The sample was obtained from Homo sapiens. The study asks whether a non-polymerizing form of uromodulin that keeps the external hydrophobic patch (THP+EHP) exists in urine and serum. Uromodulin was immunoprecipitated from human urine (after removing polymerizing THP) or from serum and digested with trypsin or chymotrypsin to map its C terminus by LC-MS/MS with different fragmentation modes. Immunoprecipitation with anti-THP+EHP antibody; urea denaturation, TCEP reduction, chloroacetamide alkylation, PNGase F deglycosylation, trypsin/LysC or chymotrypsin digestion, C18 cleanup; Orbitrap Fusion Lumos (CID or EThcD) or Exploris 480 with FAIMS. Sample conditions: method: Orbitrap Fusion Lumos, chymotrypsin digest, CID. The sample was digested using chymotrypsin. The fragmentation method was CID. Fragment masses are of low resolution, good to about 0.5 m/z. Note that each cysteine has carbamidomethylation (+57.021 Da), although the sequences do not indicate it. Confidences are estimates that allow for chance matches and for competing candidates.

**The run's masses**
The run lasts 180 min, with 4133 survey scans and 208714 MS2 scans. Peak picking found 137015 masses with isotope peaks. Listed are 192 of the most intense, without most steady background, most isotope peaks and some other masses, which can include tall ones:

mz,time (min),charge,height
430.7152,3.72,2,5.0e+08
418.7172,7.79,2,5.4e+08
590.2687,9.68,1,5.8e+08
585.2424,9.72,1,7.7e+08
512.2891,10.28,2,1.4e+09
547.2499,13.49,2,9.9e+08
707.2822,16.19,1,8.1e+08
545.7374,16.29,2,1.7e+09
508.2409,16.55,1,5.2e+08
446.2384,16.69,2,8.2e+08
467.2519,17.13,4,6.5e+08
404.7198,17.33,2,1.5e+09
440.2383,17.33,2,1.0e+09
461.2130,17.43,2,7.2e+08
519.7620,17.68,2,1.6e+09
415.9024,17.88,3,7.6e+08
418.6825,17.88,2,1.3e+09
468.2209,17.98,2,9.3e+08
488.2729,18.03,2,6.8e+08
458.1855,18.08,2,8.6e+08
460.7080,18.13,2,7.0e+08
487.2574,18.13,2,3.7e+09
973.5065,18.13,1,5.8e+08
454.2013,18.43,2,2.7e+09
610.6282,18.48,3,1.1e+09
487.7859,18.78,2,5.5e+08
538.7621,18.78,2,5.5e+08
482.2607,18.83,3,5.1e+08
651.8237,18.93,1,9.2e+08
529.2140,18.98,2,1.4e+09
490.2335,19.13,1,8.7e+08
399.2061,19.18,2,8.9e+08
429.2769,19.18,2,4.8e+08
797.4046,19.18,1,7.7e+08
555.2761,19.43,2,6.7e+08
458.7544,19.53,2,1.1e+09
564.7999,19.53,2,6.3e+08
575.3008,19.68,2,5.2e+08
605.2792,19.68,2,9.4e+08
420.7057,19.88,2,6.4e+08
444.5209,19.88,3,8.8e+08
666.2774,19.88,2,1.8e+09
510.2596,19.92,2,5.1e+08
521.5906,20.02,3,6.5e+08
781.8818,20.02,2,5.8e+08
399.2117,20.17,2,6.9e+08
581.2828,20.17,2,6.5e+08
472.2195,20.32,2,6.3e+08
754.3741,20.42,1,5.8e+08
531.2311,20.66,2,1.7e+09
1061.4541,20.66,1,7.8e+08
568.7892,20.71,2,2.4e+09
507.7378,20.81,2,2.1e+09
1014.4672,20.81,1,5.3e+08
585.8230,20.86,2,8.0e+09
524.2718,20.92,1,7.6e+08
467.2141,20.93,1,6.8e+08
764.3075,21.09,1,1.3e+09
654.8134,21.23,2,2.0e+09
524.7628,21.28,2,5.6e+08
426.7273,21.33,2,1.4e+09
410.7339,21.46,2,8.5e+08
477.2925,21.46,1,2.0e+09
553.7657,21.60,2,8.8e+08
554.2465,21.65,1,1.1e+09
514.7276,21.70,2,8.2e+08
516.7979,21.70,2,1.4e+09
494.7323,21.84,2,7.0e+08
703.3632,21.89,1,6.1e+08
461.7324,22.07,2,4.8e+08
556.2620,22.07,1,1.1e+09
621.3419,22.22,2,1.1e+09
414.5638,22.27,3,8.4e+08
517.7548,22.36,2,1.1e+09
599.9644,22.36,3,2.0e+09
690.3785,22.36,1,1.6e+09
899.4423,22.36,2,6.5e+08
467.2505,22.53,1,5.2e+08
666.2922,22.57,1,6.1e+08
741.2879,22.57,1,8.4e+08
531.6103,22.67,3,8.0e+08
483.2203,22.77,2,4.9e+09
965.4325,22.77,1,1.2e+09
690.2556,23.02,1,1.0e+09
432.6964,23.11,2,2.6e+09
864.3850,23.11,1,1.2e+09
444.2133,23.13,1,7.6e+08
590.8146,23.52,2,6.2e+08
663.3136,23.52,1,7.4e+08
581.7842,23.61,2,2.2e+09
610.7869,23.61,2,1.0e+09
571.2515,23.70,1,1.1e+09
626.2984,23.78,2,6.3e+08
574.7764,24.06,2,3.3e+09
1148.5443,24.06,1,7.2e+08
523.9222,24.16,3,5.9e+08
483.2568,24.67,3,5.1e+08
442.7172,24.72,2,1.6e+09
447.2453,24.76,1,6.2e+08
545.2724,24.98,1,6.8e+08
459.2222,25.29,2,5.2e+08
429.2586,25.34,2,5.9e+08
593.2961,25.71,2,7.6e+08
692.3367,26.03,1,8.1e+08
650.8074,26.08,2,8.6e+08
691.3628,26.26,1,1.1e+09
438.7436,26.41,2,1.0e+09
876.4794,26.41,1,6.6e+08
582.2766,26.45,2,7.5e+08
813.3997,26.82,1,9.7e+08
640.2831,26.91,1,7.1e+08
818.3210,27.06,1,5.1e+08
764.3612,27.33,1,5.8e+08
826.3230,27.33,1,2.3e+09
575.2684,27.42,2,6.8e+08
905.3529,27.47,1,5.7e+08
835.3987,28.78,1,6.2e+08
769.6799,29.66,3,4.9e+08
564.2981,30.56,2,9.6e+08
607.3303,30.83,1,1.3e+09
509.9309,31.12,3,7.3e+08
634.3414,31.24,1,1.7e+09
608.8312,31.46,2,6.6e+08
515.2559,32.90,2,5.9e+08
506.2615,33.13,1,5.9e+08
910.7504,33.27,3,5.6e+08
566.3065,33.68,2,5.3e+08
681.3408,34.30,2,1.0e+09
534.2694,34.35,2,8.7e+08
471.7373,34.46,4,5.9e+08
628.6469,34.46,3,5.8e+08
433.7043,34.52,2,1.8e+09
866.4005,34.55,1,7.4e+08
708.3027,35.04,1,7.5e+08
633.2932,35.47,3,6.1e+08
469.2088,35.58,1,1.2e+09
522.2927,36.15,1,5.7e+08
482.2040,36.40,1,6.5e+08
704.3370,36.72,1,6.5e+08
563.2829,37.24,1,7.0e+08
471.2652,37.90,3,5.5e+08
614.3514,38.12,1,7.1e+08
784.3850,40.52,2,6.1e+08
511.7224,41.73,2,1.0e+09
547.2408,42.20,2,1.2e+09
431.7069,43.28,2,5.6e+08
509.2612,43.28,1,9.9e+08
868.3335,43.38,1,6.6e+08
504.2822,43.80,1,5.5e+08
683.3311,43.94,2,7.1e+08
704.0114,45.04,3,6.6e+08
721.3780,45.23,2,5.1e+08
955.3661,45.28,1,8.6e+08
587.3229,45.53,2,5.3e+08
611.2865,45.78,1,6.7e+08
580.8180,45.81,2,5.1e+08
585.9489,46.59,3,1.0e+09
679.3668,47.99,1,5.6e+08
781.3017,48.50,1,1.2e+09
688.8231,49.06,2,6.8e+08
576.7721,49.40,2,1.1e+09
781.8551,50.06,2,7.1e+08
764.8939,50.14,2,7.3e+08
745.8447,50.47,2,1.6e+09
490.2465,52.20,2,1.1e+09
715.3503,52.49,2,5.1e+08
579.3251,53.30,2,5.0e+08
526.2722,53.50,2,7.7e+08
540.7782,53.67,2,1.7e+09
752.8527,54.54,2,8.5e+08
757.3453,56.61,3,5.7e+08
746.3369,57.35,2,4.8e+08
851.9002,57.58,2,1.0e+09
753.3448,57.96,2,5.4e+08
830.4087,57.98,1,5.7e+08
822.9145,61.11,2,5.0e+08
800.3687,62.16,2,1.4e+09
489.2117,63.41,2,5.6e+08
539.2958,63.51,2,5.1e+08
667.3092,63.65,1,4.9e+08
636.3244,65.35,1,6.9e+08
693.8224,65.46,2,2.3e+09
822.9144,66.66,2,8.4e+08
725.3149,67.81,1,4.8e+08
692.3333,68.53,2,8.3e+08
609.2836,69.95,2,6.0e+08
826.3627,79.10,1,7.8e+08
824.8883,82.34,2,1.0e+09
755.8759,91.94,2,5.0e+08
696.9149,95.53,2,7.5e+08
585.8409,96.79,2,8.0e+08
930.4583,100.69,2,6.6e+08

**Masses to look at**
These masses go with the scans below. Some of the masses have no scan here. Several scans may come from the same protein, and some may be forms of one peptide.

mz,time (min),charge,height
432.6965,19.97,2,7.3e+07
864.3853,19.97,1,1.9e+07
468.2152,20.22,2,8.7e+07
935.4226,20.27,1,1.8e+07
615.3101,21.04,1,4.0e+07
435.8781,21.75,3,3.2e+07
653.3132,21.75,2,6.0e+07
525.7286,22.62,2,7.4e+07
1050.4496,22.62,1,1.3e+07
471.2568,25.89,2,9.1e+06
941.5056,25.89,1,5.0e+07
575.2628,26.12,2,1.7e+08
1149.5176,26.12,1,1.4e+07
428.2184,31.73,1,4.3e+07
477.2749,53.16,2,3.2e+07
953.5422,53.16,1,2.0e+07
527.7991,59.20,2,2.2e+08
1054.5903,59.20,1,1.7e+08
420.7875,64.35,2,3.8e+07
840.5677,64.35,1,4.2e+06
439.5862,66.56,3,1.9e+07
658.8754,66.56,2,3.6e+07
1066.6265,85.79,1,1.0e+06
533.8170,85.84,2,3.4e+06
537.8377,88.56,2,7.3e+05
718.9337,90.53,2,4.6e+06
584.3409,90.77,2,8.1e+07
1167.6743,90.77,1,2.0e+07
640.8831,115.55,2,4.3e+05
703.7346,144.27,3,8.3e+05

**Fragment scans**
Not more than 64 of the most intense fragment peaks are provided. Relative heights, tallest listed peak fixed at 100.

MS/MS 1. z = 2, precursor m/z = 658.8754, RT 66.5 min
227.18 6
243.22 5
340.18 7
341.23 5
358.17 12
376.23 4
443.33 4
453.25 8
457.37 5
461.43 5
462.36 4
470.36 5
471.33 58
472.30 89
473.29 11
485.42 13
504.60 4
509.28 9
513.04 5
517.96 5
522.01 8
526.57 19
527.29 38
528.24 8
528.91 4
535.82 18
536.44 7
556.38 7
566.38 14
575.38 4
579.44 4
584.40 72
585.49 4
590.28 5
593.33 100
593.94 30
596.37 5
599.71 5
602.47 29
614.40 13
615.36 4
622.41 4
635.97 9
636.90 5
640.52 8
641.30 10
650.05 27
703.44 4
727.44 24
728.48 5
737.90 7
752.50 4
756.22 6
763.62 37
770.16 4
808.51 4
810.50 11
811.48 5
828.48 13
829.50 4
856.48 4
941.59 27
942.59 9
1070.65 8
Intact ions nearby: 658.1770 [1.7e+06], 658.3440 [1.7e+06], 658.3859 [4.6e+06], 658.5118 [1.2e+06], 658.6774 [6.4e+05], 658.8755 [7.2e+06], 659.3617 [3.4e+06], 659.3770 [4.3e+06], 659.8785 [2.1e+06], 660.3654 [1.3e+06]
Peak assignments: y3 +EDL 376.23; y5 +TL 590.28; y6 +L 703.44; b4 485.42; b5 +E 614.40; b6 +L 727.44; b7 +T 828.48; b8 +L 941.59; b8^2+ 471.33; b9 +E 1070.65; b9^2+ 535.82; b10^2+ +D 593.33; y3-H2O 358.17; b2-NH3 227.18; b3-NH3 340.18; b5-H2O 596.37; b7-H2O 810.50; a4 457.37; prec-H2O^2+ 650.05; b6 iso1 728.48; b7 iso1 829.50; b8 iso1 942.59
Sequences that fit:
- SRLKELTLEDL, 99%
Protein: Monocyte differentiation antigen CD14 (CD14, P08571)

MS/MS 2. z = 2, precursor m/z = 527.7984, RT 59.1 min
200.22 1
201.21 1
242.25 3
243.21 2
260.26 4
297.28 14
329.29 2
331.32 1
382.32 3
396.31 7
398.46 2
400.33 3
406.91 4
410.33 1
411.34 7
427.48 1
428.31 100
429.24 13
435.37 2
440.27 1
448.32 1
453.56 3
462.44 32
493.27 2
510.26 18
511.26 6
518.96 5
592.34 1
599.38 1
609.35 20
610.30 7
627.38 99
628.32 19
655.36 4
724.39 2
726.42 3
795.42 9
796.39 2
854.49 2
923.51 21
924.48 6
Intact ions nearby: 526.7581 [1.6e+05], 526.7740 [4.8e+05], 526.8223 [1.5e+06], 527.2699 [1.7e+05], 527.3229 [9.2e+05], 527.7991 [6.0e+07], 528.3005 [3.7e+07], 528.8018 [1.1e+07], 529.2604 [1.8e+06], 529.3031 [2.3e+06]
Peak assignments: y2 +QL 260.26; y3 +A 331.32; y4 +P 428.31; y6 +QV 655.36; y7 +A 726.42; y9 +GA 854.49; b4 329.29; b5 +A 400.33; b7 +QV 627.38; b8 +P 724.39; b9 +A 795.42; b10 +Q 923.51; y2-H2O 242.25; y4-NH3 411.34; b5-H2O 382.32; b6-H2O 510.26; b7-H2O 609.35; prec-H2O^2+ 518.96; y4 iso1 429.24; b7 iso1 628.32; b9 iso1 796.39; b10 iso1 924.48
Sequences that fit:
- TVGAAQVPAQL, 99%
Protein: Monocyte differentiation antigen CD14 (CD14, P08571)

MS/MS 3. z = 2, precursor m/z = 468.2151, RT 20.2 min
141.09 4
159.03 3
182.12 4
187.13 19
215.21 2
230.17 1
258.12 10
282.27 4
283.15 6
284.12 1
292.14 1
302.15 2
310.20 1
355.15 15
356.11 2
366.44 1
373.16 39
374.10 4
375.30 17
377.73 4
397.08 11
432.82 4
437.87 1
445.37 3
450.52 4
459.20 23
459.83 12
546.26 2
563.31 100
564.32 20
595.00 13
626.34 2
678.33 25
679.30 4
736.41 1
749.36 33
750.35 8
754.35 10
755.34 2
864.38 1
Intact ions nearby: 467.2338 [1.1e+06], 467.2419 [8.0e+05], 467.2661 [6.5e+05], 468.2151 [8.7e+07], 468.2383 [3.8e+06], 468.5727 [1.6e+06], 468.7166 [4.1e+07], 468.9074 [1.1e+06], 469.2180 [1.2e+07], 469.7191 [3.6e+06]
Peak assignments: y1 +Y 182.12; y2 +Q 310.20; y4 +PR 563.31; y4^2+ 282.27; y5 +D 678.33; y6 +A 749.36; y6^2+ 375.30; y7^2+ +D 432.82; b2 +AD 187.13; b3 +A 258.12; b4 +D 373.16; b6 +PR 626.34; b7 +Q 754.35; b7^2+ 377.73; b4-H2O 355.15; a2 159.03; a3 230.17; prec-H2O^2+ 459.20; b4-H2O iso1 356.11; b4 iso1 374.10; y4 iso1 564.32; y5 iso1 679.30; y6 iso1 750.35; b7 iso1 755.34
Sequences that fit:
- ADADPRQY, 99%
Protein: Monocyte differentiation antigen CD14 (CD14, P08571)

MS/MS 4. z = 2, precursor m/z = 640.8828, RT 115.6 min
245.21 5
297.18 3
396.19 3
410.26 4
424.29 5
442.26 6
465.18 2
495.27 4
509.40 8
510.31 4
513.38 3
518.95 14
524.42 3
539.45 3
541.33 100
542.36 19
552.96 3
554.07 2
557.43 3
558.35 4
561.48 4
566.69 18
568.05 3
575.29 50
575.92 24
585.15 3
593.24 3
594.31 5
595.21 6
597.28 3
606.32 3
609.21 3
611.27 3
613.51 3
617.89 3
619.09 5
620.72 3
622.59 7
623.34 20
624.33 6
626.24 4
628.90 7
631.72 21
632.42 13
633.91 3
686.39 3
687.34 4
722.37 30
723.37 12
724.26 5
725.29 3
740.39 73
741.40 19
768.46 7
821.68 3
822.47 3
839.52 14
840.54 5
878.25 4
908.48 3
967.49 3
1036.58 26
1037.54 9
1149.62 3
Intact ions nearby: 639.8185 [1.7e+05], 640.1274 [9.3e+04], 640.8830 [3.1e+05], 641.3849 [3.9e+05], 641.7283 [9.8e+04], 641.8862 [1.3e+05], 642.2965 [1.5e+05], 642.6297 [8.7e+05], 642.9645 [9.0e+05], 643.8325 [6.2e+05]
Peak assignments: y2 +LL 245.21; y5 +PAQ 541.33; y7 +QV 768.46; y8 +A 839.52; y10 +GA 967.49; b5 442.26; b6 +A 513.38; b8 +QV 740.39; b10 +PA 908.48; b11 +Q 1036.58; y8-NH3 822.47; b5-H2O 424.29; b6-H2O 495.27; b8-H2O 722.37; b7-H2O or y6-NH3 623.34; prec-H2O^2+ 631.72; y5 iso1 542.36; b8 iso1 741.40; y8 iso1 840.54; b11 iso1 1037.54
Sequences that fit:
- LTVGAAQVPAQLL, 99%
Protein: Monocyte differentiation antigen CD14 (CD14, P08571)

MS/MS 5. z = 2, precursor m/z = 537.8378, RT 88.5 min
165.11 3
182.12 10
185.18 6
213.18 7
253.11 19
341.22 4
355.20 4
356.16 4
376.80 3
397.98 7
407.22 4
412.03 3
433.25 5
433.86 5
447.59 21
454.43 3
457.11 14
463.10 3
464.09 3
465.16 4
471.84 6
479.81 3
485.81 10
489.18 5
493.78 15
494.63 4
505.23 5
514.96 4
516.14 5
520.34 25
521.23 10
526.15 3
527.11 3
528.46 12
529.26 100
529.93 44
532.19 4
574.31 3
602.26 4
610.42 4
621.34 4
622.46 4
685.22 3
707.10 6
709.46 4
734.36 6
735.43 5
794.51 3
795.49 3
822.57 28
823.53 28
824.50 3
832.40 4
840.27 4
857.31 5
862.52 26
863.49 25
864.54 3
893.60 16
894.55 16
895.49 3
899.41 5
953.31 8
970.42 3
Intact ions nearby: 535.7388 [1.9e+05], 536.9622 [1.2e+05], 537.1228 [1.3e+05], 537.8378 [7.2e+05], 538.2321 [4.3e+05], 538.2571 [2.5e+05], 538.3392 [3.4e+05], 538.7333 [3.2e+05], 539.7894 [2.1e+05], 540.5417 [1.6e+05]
Peak assignments: y1 +Y 182.12; y2 +A 253.11; y5 +RVL 621.34; y8 +GAL 862.52; b2 +LV 213.18; b4 +GA 341.22; b5 +L 454.43; b6 +R 610.42; b7 +V 709.46; b8 +L 822.57; b9 +A 893.60; b9^2+ 447.59; a2 185.18; prec-H2O^2+ 529.26
Sequences that fit:
- LVGALRVLAY, 99%
Protein: Monocyte differentiation antigen CD14 (CD14, P08571)

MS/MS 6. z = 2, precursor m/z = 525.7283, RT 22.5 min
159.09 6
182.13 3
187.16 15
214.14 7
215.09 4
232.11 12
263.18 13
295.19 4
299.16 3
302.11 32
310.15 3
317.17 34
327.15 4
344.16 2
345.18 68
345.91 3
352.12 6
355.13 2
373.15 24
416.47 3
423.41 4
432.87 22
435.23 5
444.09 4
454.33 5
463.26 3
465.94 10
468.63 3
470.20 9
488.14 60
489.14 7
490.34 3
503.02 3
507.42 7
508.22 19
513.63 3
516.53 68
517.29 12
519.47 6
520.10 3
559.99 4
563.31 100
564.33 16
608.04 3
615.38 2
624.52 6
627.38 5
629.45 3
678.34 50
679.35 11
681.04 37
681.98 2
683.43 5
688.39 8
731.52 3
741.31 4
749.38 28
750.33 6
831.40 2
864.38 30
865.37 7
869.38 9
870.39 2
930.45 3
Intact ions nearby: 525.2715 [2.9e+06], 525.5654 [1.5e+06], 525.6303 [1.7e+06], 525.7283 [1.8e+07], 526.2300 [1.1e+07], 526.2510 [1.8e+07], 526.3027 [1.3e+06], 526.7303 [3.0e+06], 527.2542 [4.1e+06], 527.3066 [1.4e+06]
Compared with scan 3, the neutral mass is about 115.03 Da heavier. Shared peaks include scan 3's y1, y2, y4, y5, y6 and y7^2+. Moved by the same mass: scan 3's b2 to 302.11 (b3 here), b3 to 373.15 (b4 here), b4 to 488.14 (b5 here), b6 to 741.31 (b7 here), b7 to 869.38 (b8 here).
Peak assignments: y1 +Y 182.13; y2 +Q 310.15; y4 +PR 563.31; y5 +D 678.34; y6 +A 749.38; y7 +D 864.38; y7^2+ 432.87; b2 +DA 187.16; b3 +D 302.11; b4 +A 373.15; b5 +D 488.14; b7 +PR 741.31; b8 +Q 869.38; b4-H2O 355.13; b5-H2O 470.20; a2 159.09; prec-H2O^2+ 516.53; b5 iso1 489.14; y4 iso1 564.33; y5 iso1 679.35; y6 iso1 750.33; y7 iso1 865.37; b8 iso1 870.39
Sequences that fit:
- DADADPRQY, 99%
Protein: Monocyte differentiation antigen CD14 (CD14, P08571)

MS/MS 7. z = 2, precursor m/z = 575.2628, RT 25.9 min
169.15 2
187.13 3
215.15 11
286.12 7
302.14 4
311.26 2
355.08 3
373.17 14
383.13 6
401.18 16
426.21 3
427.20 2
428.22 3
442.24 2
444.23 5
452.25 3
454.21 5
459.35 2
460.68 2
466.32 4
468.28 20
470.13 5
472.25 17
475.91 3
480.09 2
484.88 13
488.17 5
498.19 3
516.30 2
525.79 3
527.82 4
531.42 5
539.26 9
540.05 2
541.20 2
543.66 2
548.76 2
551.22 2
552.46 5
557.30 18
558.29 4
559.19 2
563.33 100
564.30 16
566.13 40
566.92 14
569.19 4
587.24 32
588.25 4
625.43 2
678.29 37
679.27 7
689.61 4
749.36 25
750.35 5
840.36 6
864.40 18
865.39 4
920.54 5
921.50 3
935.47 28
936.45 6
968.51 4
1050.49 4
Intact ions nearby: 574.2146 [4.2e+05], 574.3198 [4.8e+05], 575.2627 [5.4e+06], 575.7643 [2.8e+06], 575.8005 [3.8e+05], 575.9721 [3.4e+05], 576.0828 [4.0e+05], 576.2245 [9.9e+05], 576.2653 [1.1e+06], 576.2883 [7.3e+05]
Relative to scan 6, this peptide measures about 99.07 Da heavier. The peaks in common include scan 6's y4, y5, y6 and y7. Shifted by that mass: that scan's b2 to 286.12 (b3 here), b3 to 401.18 (b4 here), b4 to 472.25 (b5 here), b5 to 587.24 (b6 here), b7 to 840.36 (b8 here).
Peak assignments: y3 +RQY 466.32; y4 +P 563.33; y5 +D 678.29; y6 +A 749.36; y7 +D 864.40; y8 +A 935.47; y8^2+ 468.28; y9 +D 1050.49; y9^2+ 525.79; b2 +VD 215.15; b3 +A 286.12; b4 +D 401.18; b5 +A 472.25; b6 +D 587.24; b8 +PR 840.36; b9 +Q 968.51; b9^2+ 484.88; b4-H2O 383.13; b5-H2O 454.21; b6-H2O 569.19; a2 187.13; a4 373.17; a5 444.23; prec-H2O^2+ 566.13; y4 iso1 564.30; b6 iso1 588.25; y5 iso1 679.27; y6 iso1 750.35; y7 iso1 865.39; y8 iso1 936.45
Sequences that fit:
- VDADADPRQY, 99%
Protein: Monocyte differentiation antigen CD14 (CD14, P08571)

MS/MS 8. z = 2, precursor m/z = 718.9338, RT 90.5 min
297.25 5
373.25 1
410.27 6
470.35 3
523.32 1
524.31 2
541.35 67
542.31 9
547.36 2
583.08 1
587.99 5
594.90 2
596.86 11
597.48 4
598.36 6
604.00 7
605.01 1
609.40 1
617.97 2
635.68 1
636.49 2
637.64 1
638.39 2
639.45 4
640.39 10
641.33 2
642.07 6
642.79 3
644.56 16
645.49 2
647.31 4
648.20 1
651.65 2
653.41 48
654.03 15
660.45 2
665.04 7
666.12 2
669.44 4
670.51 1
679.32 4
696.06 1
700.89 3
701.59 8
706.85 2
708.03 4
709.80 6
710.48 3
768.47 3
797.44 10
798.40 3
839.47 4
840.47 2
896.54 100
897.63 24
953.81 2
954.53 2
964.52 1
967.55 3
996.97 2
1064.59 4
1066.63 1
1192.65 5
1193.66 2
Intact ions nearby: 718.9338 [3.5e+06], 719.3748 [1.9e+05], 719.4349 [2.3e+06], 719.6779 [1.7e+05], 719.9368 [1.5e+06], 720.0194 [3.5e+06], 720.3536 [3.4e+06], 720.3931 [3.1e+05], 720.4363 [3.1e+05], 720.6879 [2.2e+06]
Against scan 4, this peptide measures about 156.10 Da heavier. Recurring here: that scan's y5, y7, y8 and y10. Shifted by that mass: that scan's b5 to 598.36 (b6 here), b6 to 669.44 (b7 here), b8 to 896.54 (b9 here), b10 to 1064.59 (b11 here), b11 to 1192.65 (b12 here).
Peak assignments: y3 +QLL 373.25; y5 +PA 541.35; y6 +V 640.39; y7 +Q 768.47; y8 +A 839.47; y10 +GA 967.55; b4 470.35; b6 +GA 598.36; b7 +A 669.44; b8 +Q 797.44; b9 +V 896.54; b11 +PA 1064.59; b12 +Q 1192.65; b12^2+ 596.86; b13^2+ +L 653.41; b13-H2O^2+ 644.56; y5 iso1 542.31; y6 iso1 641.33; b7 iso1 670.51; b8 iso1 798.40; y8 iso1 840.47; b9 iso1 897.63; b12 iso1 1193.66
Sequences that fit:
- RLTVGAAQVPAQLL, 99%
Protein: Monocyte differentiation antigen CD14 (CD14, P08571)

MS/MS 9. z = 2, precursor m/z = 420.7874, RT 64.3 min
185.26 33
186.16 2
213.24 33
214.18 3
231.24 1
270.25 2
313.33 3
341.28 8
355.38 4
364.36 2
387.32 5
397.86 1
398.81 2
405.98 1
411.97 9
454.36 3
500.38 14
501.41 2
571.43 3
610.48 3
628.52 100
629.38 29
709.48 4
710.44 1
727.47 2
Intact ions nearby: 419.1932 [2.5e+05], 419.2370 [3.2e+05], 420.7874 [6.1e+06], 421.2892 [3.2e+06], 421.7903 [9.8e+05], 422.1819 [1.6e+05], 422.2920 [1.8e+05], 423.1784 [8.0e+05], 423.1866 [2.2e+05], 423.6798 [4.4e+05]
Compared with scan 5, the neutral mass is about 234.10 Da lighter. Shared peaks include that scan's b2, b4, b5, b6 and b7. Moved by the same mass: scan 5's y5 to 387.32 (y3 here), y8 to 628.52 (y6 here).
Peak assignments: y2 +VL 231.24; y3 +R 387.32; y4 +L 500.38; y5 +A 571.43; y6 +G 628.52; y7 +V 727.47; y7^2+ 364.36; b2 +LV 213.24; b3 +G 270.25; b4 +A 341.28; b5 +L 454.36; b6 +R 610.48; b7 +V 709.48; a2 185.26; a4 313.33; prec-H2O^2+ 411.97; y4 iso1 501.41; y6 iso1 629.38
Sequences that fit:
- LVGALRVL, 99%
Protein: Monocyte differentiation antigen CD14 (CD14, P08571)

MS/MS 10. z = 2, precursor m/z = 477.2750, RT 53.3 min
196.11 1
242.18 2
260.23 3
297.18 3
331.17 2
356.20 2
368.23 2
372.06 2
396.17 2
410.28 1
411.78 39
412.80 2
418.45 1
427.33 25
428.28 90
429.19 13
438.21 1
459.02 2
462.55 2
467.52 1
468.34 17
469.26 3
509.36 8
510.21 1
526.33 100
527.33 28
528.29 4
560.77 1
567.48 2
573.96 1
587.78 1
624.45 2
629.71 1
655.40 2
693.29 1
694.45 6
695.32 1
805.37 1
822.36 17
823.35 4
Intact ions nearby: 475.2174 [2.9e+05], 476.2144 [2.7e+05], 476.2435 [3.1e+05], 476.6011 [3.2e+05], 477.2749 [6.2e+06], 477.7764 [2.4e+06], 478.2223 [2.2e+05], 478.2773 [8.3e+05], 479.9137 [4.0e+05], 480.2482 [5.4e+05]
Against scan 2, this peptide measures about 101.05 Da lighter. The peaks in common include scan 2's y2 and y4. Shifted by that mass: scan 2's b7 to 526.33 (b6 here), b9 to 694.45 (b8 here), b10 to 822.36 (b9 here).
Peak assignments: y2 +QL 260.23; y4 +PA 428.28; y5 +V 527.33; b5 427.33; b6 +V 526.33; b8 +PA 694.45; b9 +Q 822.36; prec-H2O^2+ 468.34; y4 iso1 429.19; y5 iso1 528.29; b8 iso1 695.32; b9 iso1 823.35
Sequences that fit:
- VGAAQVPAQL, 99%
Protein: Monocyte differentiation antigen CD14 (CD14, P08571)

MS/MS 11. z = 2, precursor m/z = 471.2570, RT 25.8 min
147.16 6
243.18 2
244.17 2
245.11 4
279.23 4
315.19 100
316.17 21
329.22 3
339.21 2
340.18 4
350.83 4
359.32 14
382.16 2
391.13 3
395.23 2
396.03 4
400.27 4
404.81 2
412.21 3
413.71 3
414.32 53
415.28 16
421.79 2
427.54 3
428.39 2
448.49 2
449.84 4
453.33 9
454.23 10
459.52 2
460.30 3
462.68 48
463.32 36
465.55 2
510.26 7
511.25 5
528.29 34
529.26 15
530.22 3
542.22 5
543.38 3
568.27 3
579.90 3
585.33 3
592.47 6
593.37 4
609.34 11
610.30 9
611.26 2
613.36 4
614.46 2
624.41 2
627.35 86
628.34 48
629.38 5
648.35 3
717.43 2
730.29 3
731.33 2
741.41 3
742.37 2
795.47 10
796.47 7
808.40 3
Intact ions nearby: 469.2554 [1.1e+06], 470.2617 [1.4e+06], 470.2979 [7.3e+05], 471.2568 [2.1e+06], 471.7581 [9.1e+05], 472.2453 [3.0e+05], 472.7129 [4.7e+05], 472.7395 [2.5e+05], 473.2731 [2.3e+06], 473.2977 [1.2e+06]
Relative to scan 2, the neutral mass is about 113.08 Da lighter. Recurring here: that scan's b4, b5, b7 and b9. Shifted by that mass: scan 2's y2 to 147.16 (y1 here), y4 to 315.19 (y3 here), y6 to 542.22 (y5 here), y7 to 613.36 (y6 here), y9 to 741.41 (y8 here).
Peak assignments: y1 +Q 147.16; y3 +PA 315.19; y4 +V 414.32; y5 +Q 542.22; y6 +A 613.36; y8 +GA 741.41; b4 329.22; b5 +A 400.27; b6 +Q 528.29; b7 +V 627.35; b9 +PA 795.47; b5-H2O 382.16; b6-H2O 510.26; b7-H2O 609.34; prec-H2O^2+ 462.68; y4 iso1 415.28; b6 iso1 529.26; b9 iso1 796.47
Sequences that fit:
- TVGAAQVPAQ, 99%
Protein: Monocyte differentiation antigen CD14 (CD14, P08571)

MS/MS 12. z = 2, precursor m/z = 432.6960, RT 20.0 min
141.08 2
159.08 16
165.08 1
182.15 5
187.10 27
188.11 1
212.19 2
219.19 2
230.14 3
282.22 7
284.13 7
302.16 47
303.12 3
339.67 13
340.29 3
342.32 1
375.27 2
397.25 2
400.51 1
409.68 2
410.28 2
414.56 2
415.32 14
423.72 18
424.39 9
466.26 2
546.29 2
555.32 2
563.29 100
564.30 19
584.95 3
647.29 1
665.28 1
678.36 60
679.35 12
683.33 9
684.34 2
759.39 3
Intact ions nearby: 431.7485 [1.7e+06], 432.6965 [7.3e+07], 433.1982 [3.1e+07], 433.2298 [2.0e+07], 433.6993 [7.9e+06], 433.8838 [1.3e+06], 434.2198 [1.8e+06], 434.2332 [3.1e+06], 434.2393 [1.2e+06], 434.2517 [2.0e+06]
Against scan 3, this peptide measures about 71.04 Da lighter. The peaks in common include that scan's y1, y4, y4^2+ and y5. Moved by the same mass, divided by the ion's charge: that scan's b3 to 187.10 (b2 here), b4 to 302.16 (b3 here), b6 to 555.32 (b5 here), b7 to 683.33 (b6 here), y6^2+ to 339.67 (y5^2+ here).
Peak assignments: y1 +Y 182.15; y3 +RQ 466.26; y4 +P 563.29; y4^2+ 282.22; y5 +D 678.36; y5^2+ 339.67; b2 +DA 187.10; b3 +D 302.16; b5 +PR 555.32; b6 +Q 683.33; b3-H2O 284.13; a2 159.08; prec-H2O^2+ 423.72; y4 iso1 564.30; y5 iso1 679.35; b6 iso1 684.34
Sequences that fit:
- DADPRQY, 99%
Protein: Monocyte differentiation antigen CD14 (CD14, P08571)

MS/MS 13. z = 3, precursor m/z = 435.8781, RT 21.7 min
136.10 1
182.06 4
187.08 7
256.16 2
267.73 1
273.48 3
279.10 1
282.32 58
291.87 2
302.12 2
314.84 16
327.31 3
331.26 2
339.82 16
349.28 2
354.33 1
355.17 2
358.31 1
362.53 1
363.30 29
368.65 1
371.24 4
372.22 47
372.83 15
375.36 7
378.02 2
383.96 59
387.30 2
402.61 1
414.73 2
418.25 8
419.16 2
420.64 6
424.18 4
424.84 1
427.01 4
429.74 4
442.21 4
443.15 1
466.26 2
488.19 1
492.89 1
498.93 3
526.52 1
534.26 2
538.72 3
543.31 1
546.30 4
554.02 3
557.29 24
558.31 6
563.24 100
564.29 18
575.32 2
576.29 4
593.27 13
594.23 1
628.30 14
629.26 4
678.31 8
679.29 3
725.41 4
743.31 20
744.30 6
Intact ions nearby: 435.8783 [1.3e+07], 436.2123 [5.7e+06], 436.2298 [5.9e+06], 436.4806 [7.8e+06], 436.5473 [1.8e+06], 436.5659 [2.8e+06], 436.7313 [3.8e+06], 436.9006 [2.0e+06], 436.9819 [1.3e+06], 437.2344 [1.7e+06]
Against scan 7, this peptide measures about 156.10 Da heavier. Shared peaks include that scan's y3, y4 and y5. Moved by the same mass: that scan's b2 to 371.24 (b3 here), b3 to 442.21 (b4 here), b4 to 557.29 (b5 here), b5 to 628.30 (b6 here), b6 to 743.31 (b7 here).
Peak assignments: y1 +Y 182.06; y3 +RQ 466.26; y4 +P 563.24; y4^2+ 282.32; y5 +D 678.31; y5^2+ 339.82; y6^2+ +A 375.36; b3 +RVD 371.24; b4 +A 442.21; b5 +D 557.29; b6 +A 628.30; b6^2+ 314.84; b7 +D 743.31; b7^2+ 372.22; b8^2+ +P 420.64; b9^2+ +R 498.93; y4-NH3 546.30; b7-H2O^2+ 363.30; b4 iso1 443.15; b5 iso1 558.31; y4 iso1 564.29; b6 iso1 629.26; y5 iso1 679.29; b7 iso1 744.30
Sequences that fit:
- RVDADADPRQY, 99%
Protein: Monocyte differentiation antigen CD14 (CD14, P08571)

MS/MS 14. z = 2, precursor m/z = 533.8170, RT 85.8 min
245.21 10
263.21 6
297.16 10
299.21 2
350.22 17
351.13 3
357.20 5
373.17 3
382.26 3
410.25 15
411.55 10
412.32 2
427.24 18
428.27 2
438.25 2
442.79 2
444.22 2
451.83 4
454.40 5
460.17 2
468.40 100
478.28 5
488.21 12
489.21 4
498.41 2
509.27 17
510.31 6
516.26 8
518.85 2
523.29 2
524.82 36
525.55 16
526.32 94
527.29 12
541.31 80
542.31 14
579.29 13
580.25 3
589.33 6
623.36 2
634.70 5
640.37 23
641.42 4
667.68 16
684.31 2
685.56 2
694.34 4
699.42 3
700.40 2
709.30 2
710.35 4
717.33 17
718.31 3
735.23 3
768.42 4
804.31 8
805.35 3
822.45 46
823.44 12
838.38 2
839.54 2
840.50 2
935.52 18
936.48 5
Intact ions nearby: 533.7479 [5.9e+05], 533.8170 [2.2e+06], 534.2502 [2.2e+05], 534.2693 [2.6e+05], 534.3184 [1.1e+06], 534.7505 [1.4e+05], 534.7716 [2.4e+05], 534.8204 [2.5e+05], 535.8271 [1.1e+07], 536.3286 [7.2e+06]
Compared with scan 10, this peptide measures about 113.08 Da heavier. Shared peaks include that scan's b5, b6, b8 and b9. Moved by the same mass: that scan's y2 to 373.17 (y3 here), y4 to 541.31 (y5 here), y5 to 640.37 (y6 here).
Peak assignments: y2 +LL 245.21; y3 +Q 373.17; y5 +PA 541.31; y6 +V 640.37; y7 +Q 768.42; b4 299.21; b5 +Q 427.24; b6 +V 526.32; b8 +PA 694.34; b9 +Q 822.45; b10 +L 935.52; y5-H2O 523.29; b5-NH3 410.25; b6-NH3 509.27; prec-H2O^2+ 524.82; b5 iso1 428.27; b6-NH3 iso1 510.31; b6 iso1 527.29; y5 iso1 542.31; y6 iso1 641.42; b9 iso1 823.44; b10 iso1 936.48
Sequences that fit:
- VGAAQVPAQLL, 99%
Protein: Monocyte differentiation antigen CD14 (CD14, P08571)

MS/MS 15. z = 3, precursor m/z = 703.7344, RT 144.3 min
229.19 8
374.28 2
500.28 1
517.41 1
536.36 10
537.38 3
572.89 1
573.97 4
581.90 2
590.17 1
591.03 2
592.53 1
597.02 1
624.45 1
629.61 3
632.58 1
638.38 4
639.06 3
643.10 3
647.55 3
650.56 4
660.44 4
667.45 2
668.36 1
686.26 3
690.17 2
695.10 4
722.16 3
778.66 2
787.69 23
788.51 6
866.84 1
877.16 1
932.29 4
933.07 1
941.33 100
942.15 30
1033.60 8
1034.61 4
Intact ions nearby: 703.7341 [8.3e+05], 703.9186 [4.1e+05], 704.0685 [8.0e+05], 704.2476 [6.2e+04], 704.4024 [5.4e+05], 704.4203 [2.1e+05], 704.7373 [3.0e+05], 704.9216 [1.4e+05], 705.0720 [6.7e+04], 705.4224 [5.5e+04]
Peak assignments: y2 +PL 229.19; y5 +PPL 536.36; b11^2+ 643.10; b13^2+ +GT 722.16; b14^2+ +M 787.69; b17^2+ +PPL 941.33; b14-H2O^2+ 778.66; y5 iso1 537.38
Sequences that fit:
- KELTLEDLKITGTMPPLPL, 90%
Protein: Monocyte differentiation antigen CD14 (CD14, P08571)

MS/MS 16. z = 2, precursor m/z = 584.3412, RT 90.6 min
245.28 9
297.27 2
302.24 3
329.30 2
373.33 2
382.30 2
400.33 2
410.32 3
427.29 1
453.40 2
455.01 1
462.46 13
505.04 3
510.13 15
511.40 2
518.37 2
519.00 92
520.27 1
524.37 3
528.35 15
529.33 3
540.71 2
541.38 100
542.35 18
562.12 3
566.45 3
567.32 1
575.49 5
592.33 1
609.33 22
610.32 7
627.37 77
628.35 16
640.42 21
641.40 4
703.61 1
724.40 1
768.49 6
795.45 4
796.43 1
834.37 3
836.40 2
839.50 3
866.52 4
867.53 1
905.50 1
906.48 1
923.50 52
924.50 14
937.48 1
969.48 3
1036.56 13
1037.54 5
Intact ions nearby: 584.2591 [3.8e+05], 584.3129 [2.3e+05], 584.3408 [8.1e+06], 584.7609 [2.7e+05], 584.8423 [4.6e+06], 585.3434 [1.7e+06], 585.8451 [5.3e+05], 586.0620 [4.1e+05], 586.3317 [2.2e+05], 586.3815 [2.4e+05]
Compared with scan 14, the neutral mass is about 101.05 Da heavier. Shared peaks include that scan's y2, y5, y6 and y7. Moved by the same mass: that scan's b4 to 400.33 (b5 here), b5 to 528.35 (b6 here), b6 to 627.37 (b7 here), b8 to 795.45 (b9 here), b9 to 923.50 (b10 here).
Peak assignments: y2 +LL 245.28; y5 +PAQ 541.38; y6 +V 640.42; y7 +Q 768.49; y8 +A 839.50; b5 400.33; b6 +Q 528.35; b7 +V 627.37; b8 +P 724.40; b9 +A 795.45; b10 +Q 923.50; b11 +L 1036.56; y5-NH3 524.37; b5-H2O 382.30; b6-NH3 511.40; b7-H2O 609.33; b10-H2O 905.50; prec-H2O^2+ 575.49; b6 iso1 529.33; y5 iso1 542.35; b7 iso1 628.35; y6 iso1 641.40; b9 iso1 796.43; b10 iso1 924.50; b11 iso1 1037.54
Sequences that fit:
- TVGAAQVPAQLL, 99%
Protein: Monocyte differentiation antigen CD14 (CD14, P08571)

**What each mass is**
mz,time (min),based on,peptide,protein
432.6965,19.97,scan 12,DADPRQY,CD14
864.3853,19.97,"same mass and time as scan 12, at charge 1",DADPRQY,CD14
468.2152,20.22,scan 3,ADADPRQY,CD14
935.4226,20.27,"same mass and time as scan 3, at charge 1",ADADPRQY,CD14
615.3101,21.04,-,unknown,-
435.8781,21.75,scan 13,RVDADADPRQY,CD14
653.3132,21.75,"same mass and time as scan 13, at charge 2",RVDADADPRQY,CD14
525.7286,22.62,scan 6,DADADPRQY,CD14
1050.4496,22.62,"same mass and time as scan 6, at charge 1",DADADPRQY,CD14
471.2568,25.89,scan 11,TVGAAQVPAQ,CD14
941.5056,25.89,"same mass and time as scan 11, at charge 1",TVGAAQVPAQ,CD14
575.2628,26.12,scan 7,VDADADPRQY,CD14
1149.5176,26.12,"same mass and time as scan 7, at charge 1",VDADADPRQY,CD14
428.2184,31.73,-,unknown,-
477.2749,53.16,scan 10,VGAAQVPAQL,CD14
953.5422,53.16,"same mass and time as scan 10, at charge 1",VGAAQVPAQL,CD14
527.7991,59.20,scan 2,TVGAAQVPAQL,CD14
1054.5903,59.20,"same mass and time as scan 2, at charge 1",TVGAAQVPAQL,CD14
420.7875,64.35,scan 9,LVGALRVL,CD14
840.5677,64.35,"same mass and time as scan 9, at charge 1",LVGALRVL,CD14
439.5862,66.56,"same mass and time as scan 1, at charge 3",SRLKELTLEDL,CD14
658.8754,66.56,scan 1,SRLKELTLEDL,CD14
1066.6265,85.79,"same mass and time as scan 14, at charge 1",VGAAQVPAQLL,CD14
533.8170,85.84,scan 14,VGAAQVPAQLL,CD14
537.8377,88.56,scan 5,LVGALRVLAY,CD14
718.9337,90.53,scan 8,RLTVGAAQVPAQLL,CD14
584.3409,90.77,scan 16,TVGAAQVPAQLL,CD14
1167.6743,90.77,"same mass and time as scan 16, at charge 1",TVGAAQVPAQLL,CD14
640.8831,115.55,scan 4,LTVGAAQVPAQLL,CD14
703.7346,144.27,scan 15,KELTLEDLKITGTMPPLPL,CD14

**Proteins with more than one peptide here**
- Scans 1, 2, 3, 4, 5, 6, 7, 8, 9, 10, 11, 12, 13, 14, 15 and 16: 16 peptides of Monocyte differentiation antigen CD14 (CD14, P08571). These scans cover residues 72-82 and 93-137 of its 375 residues.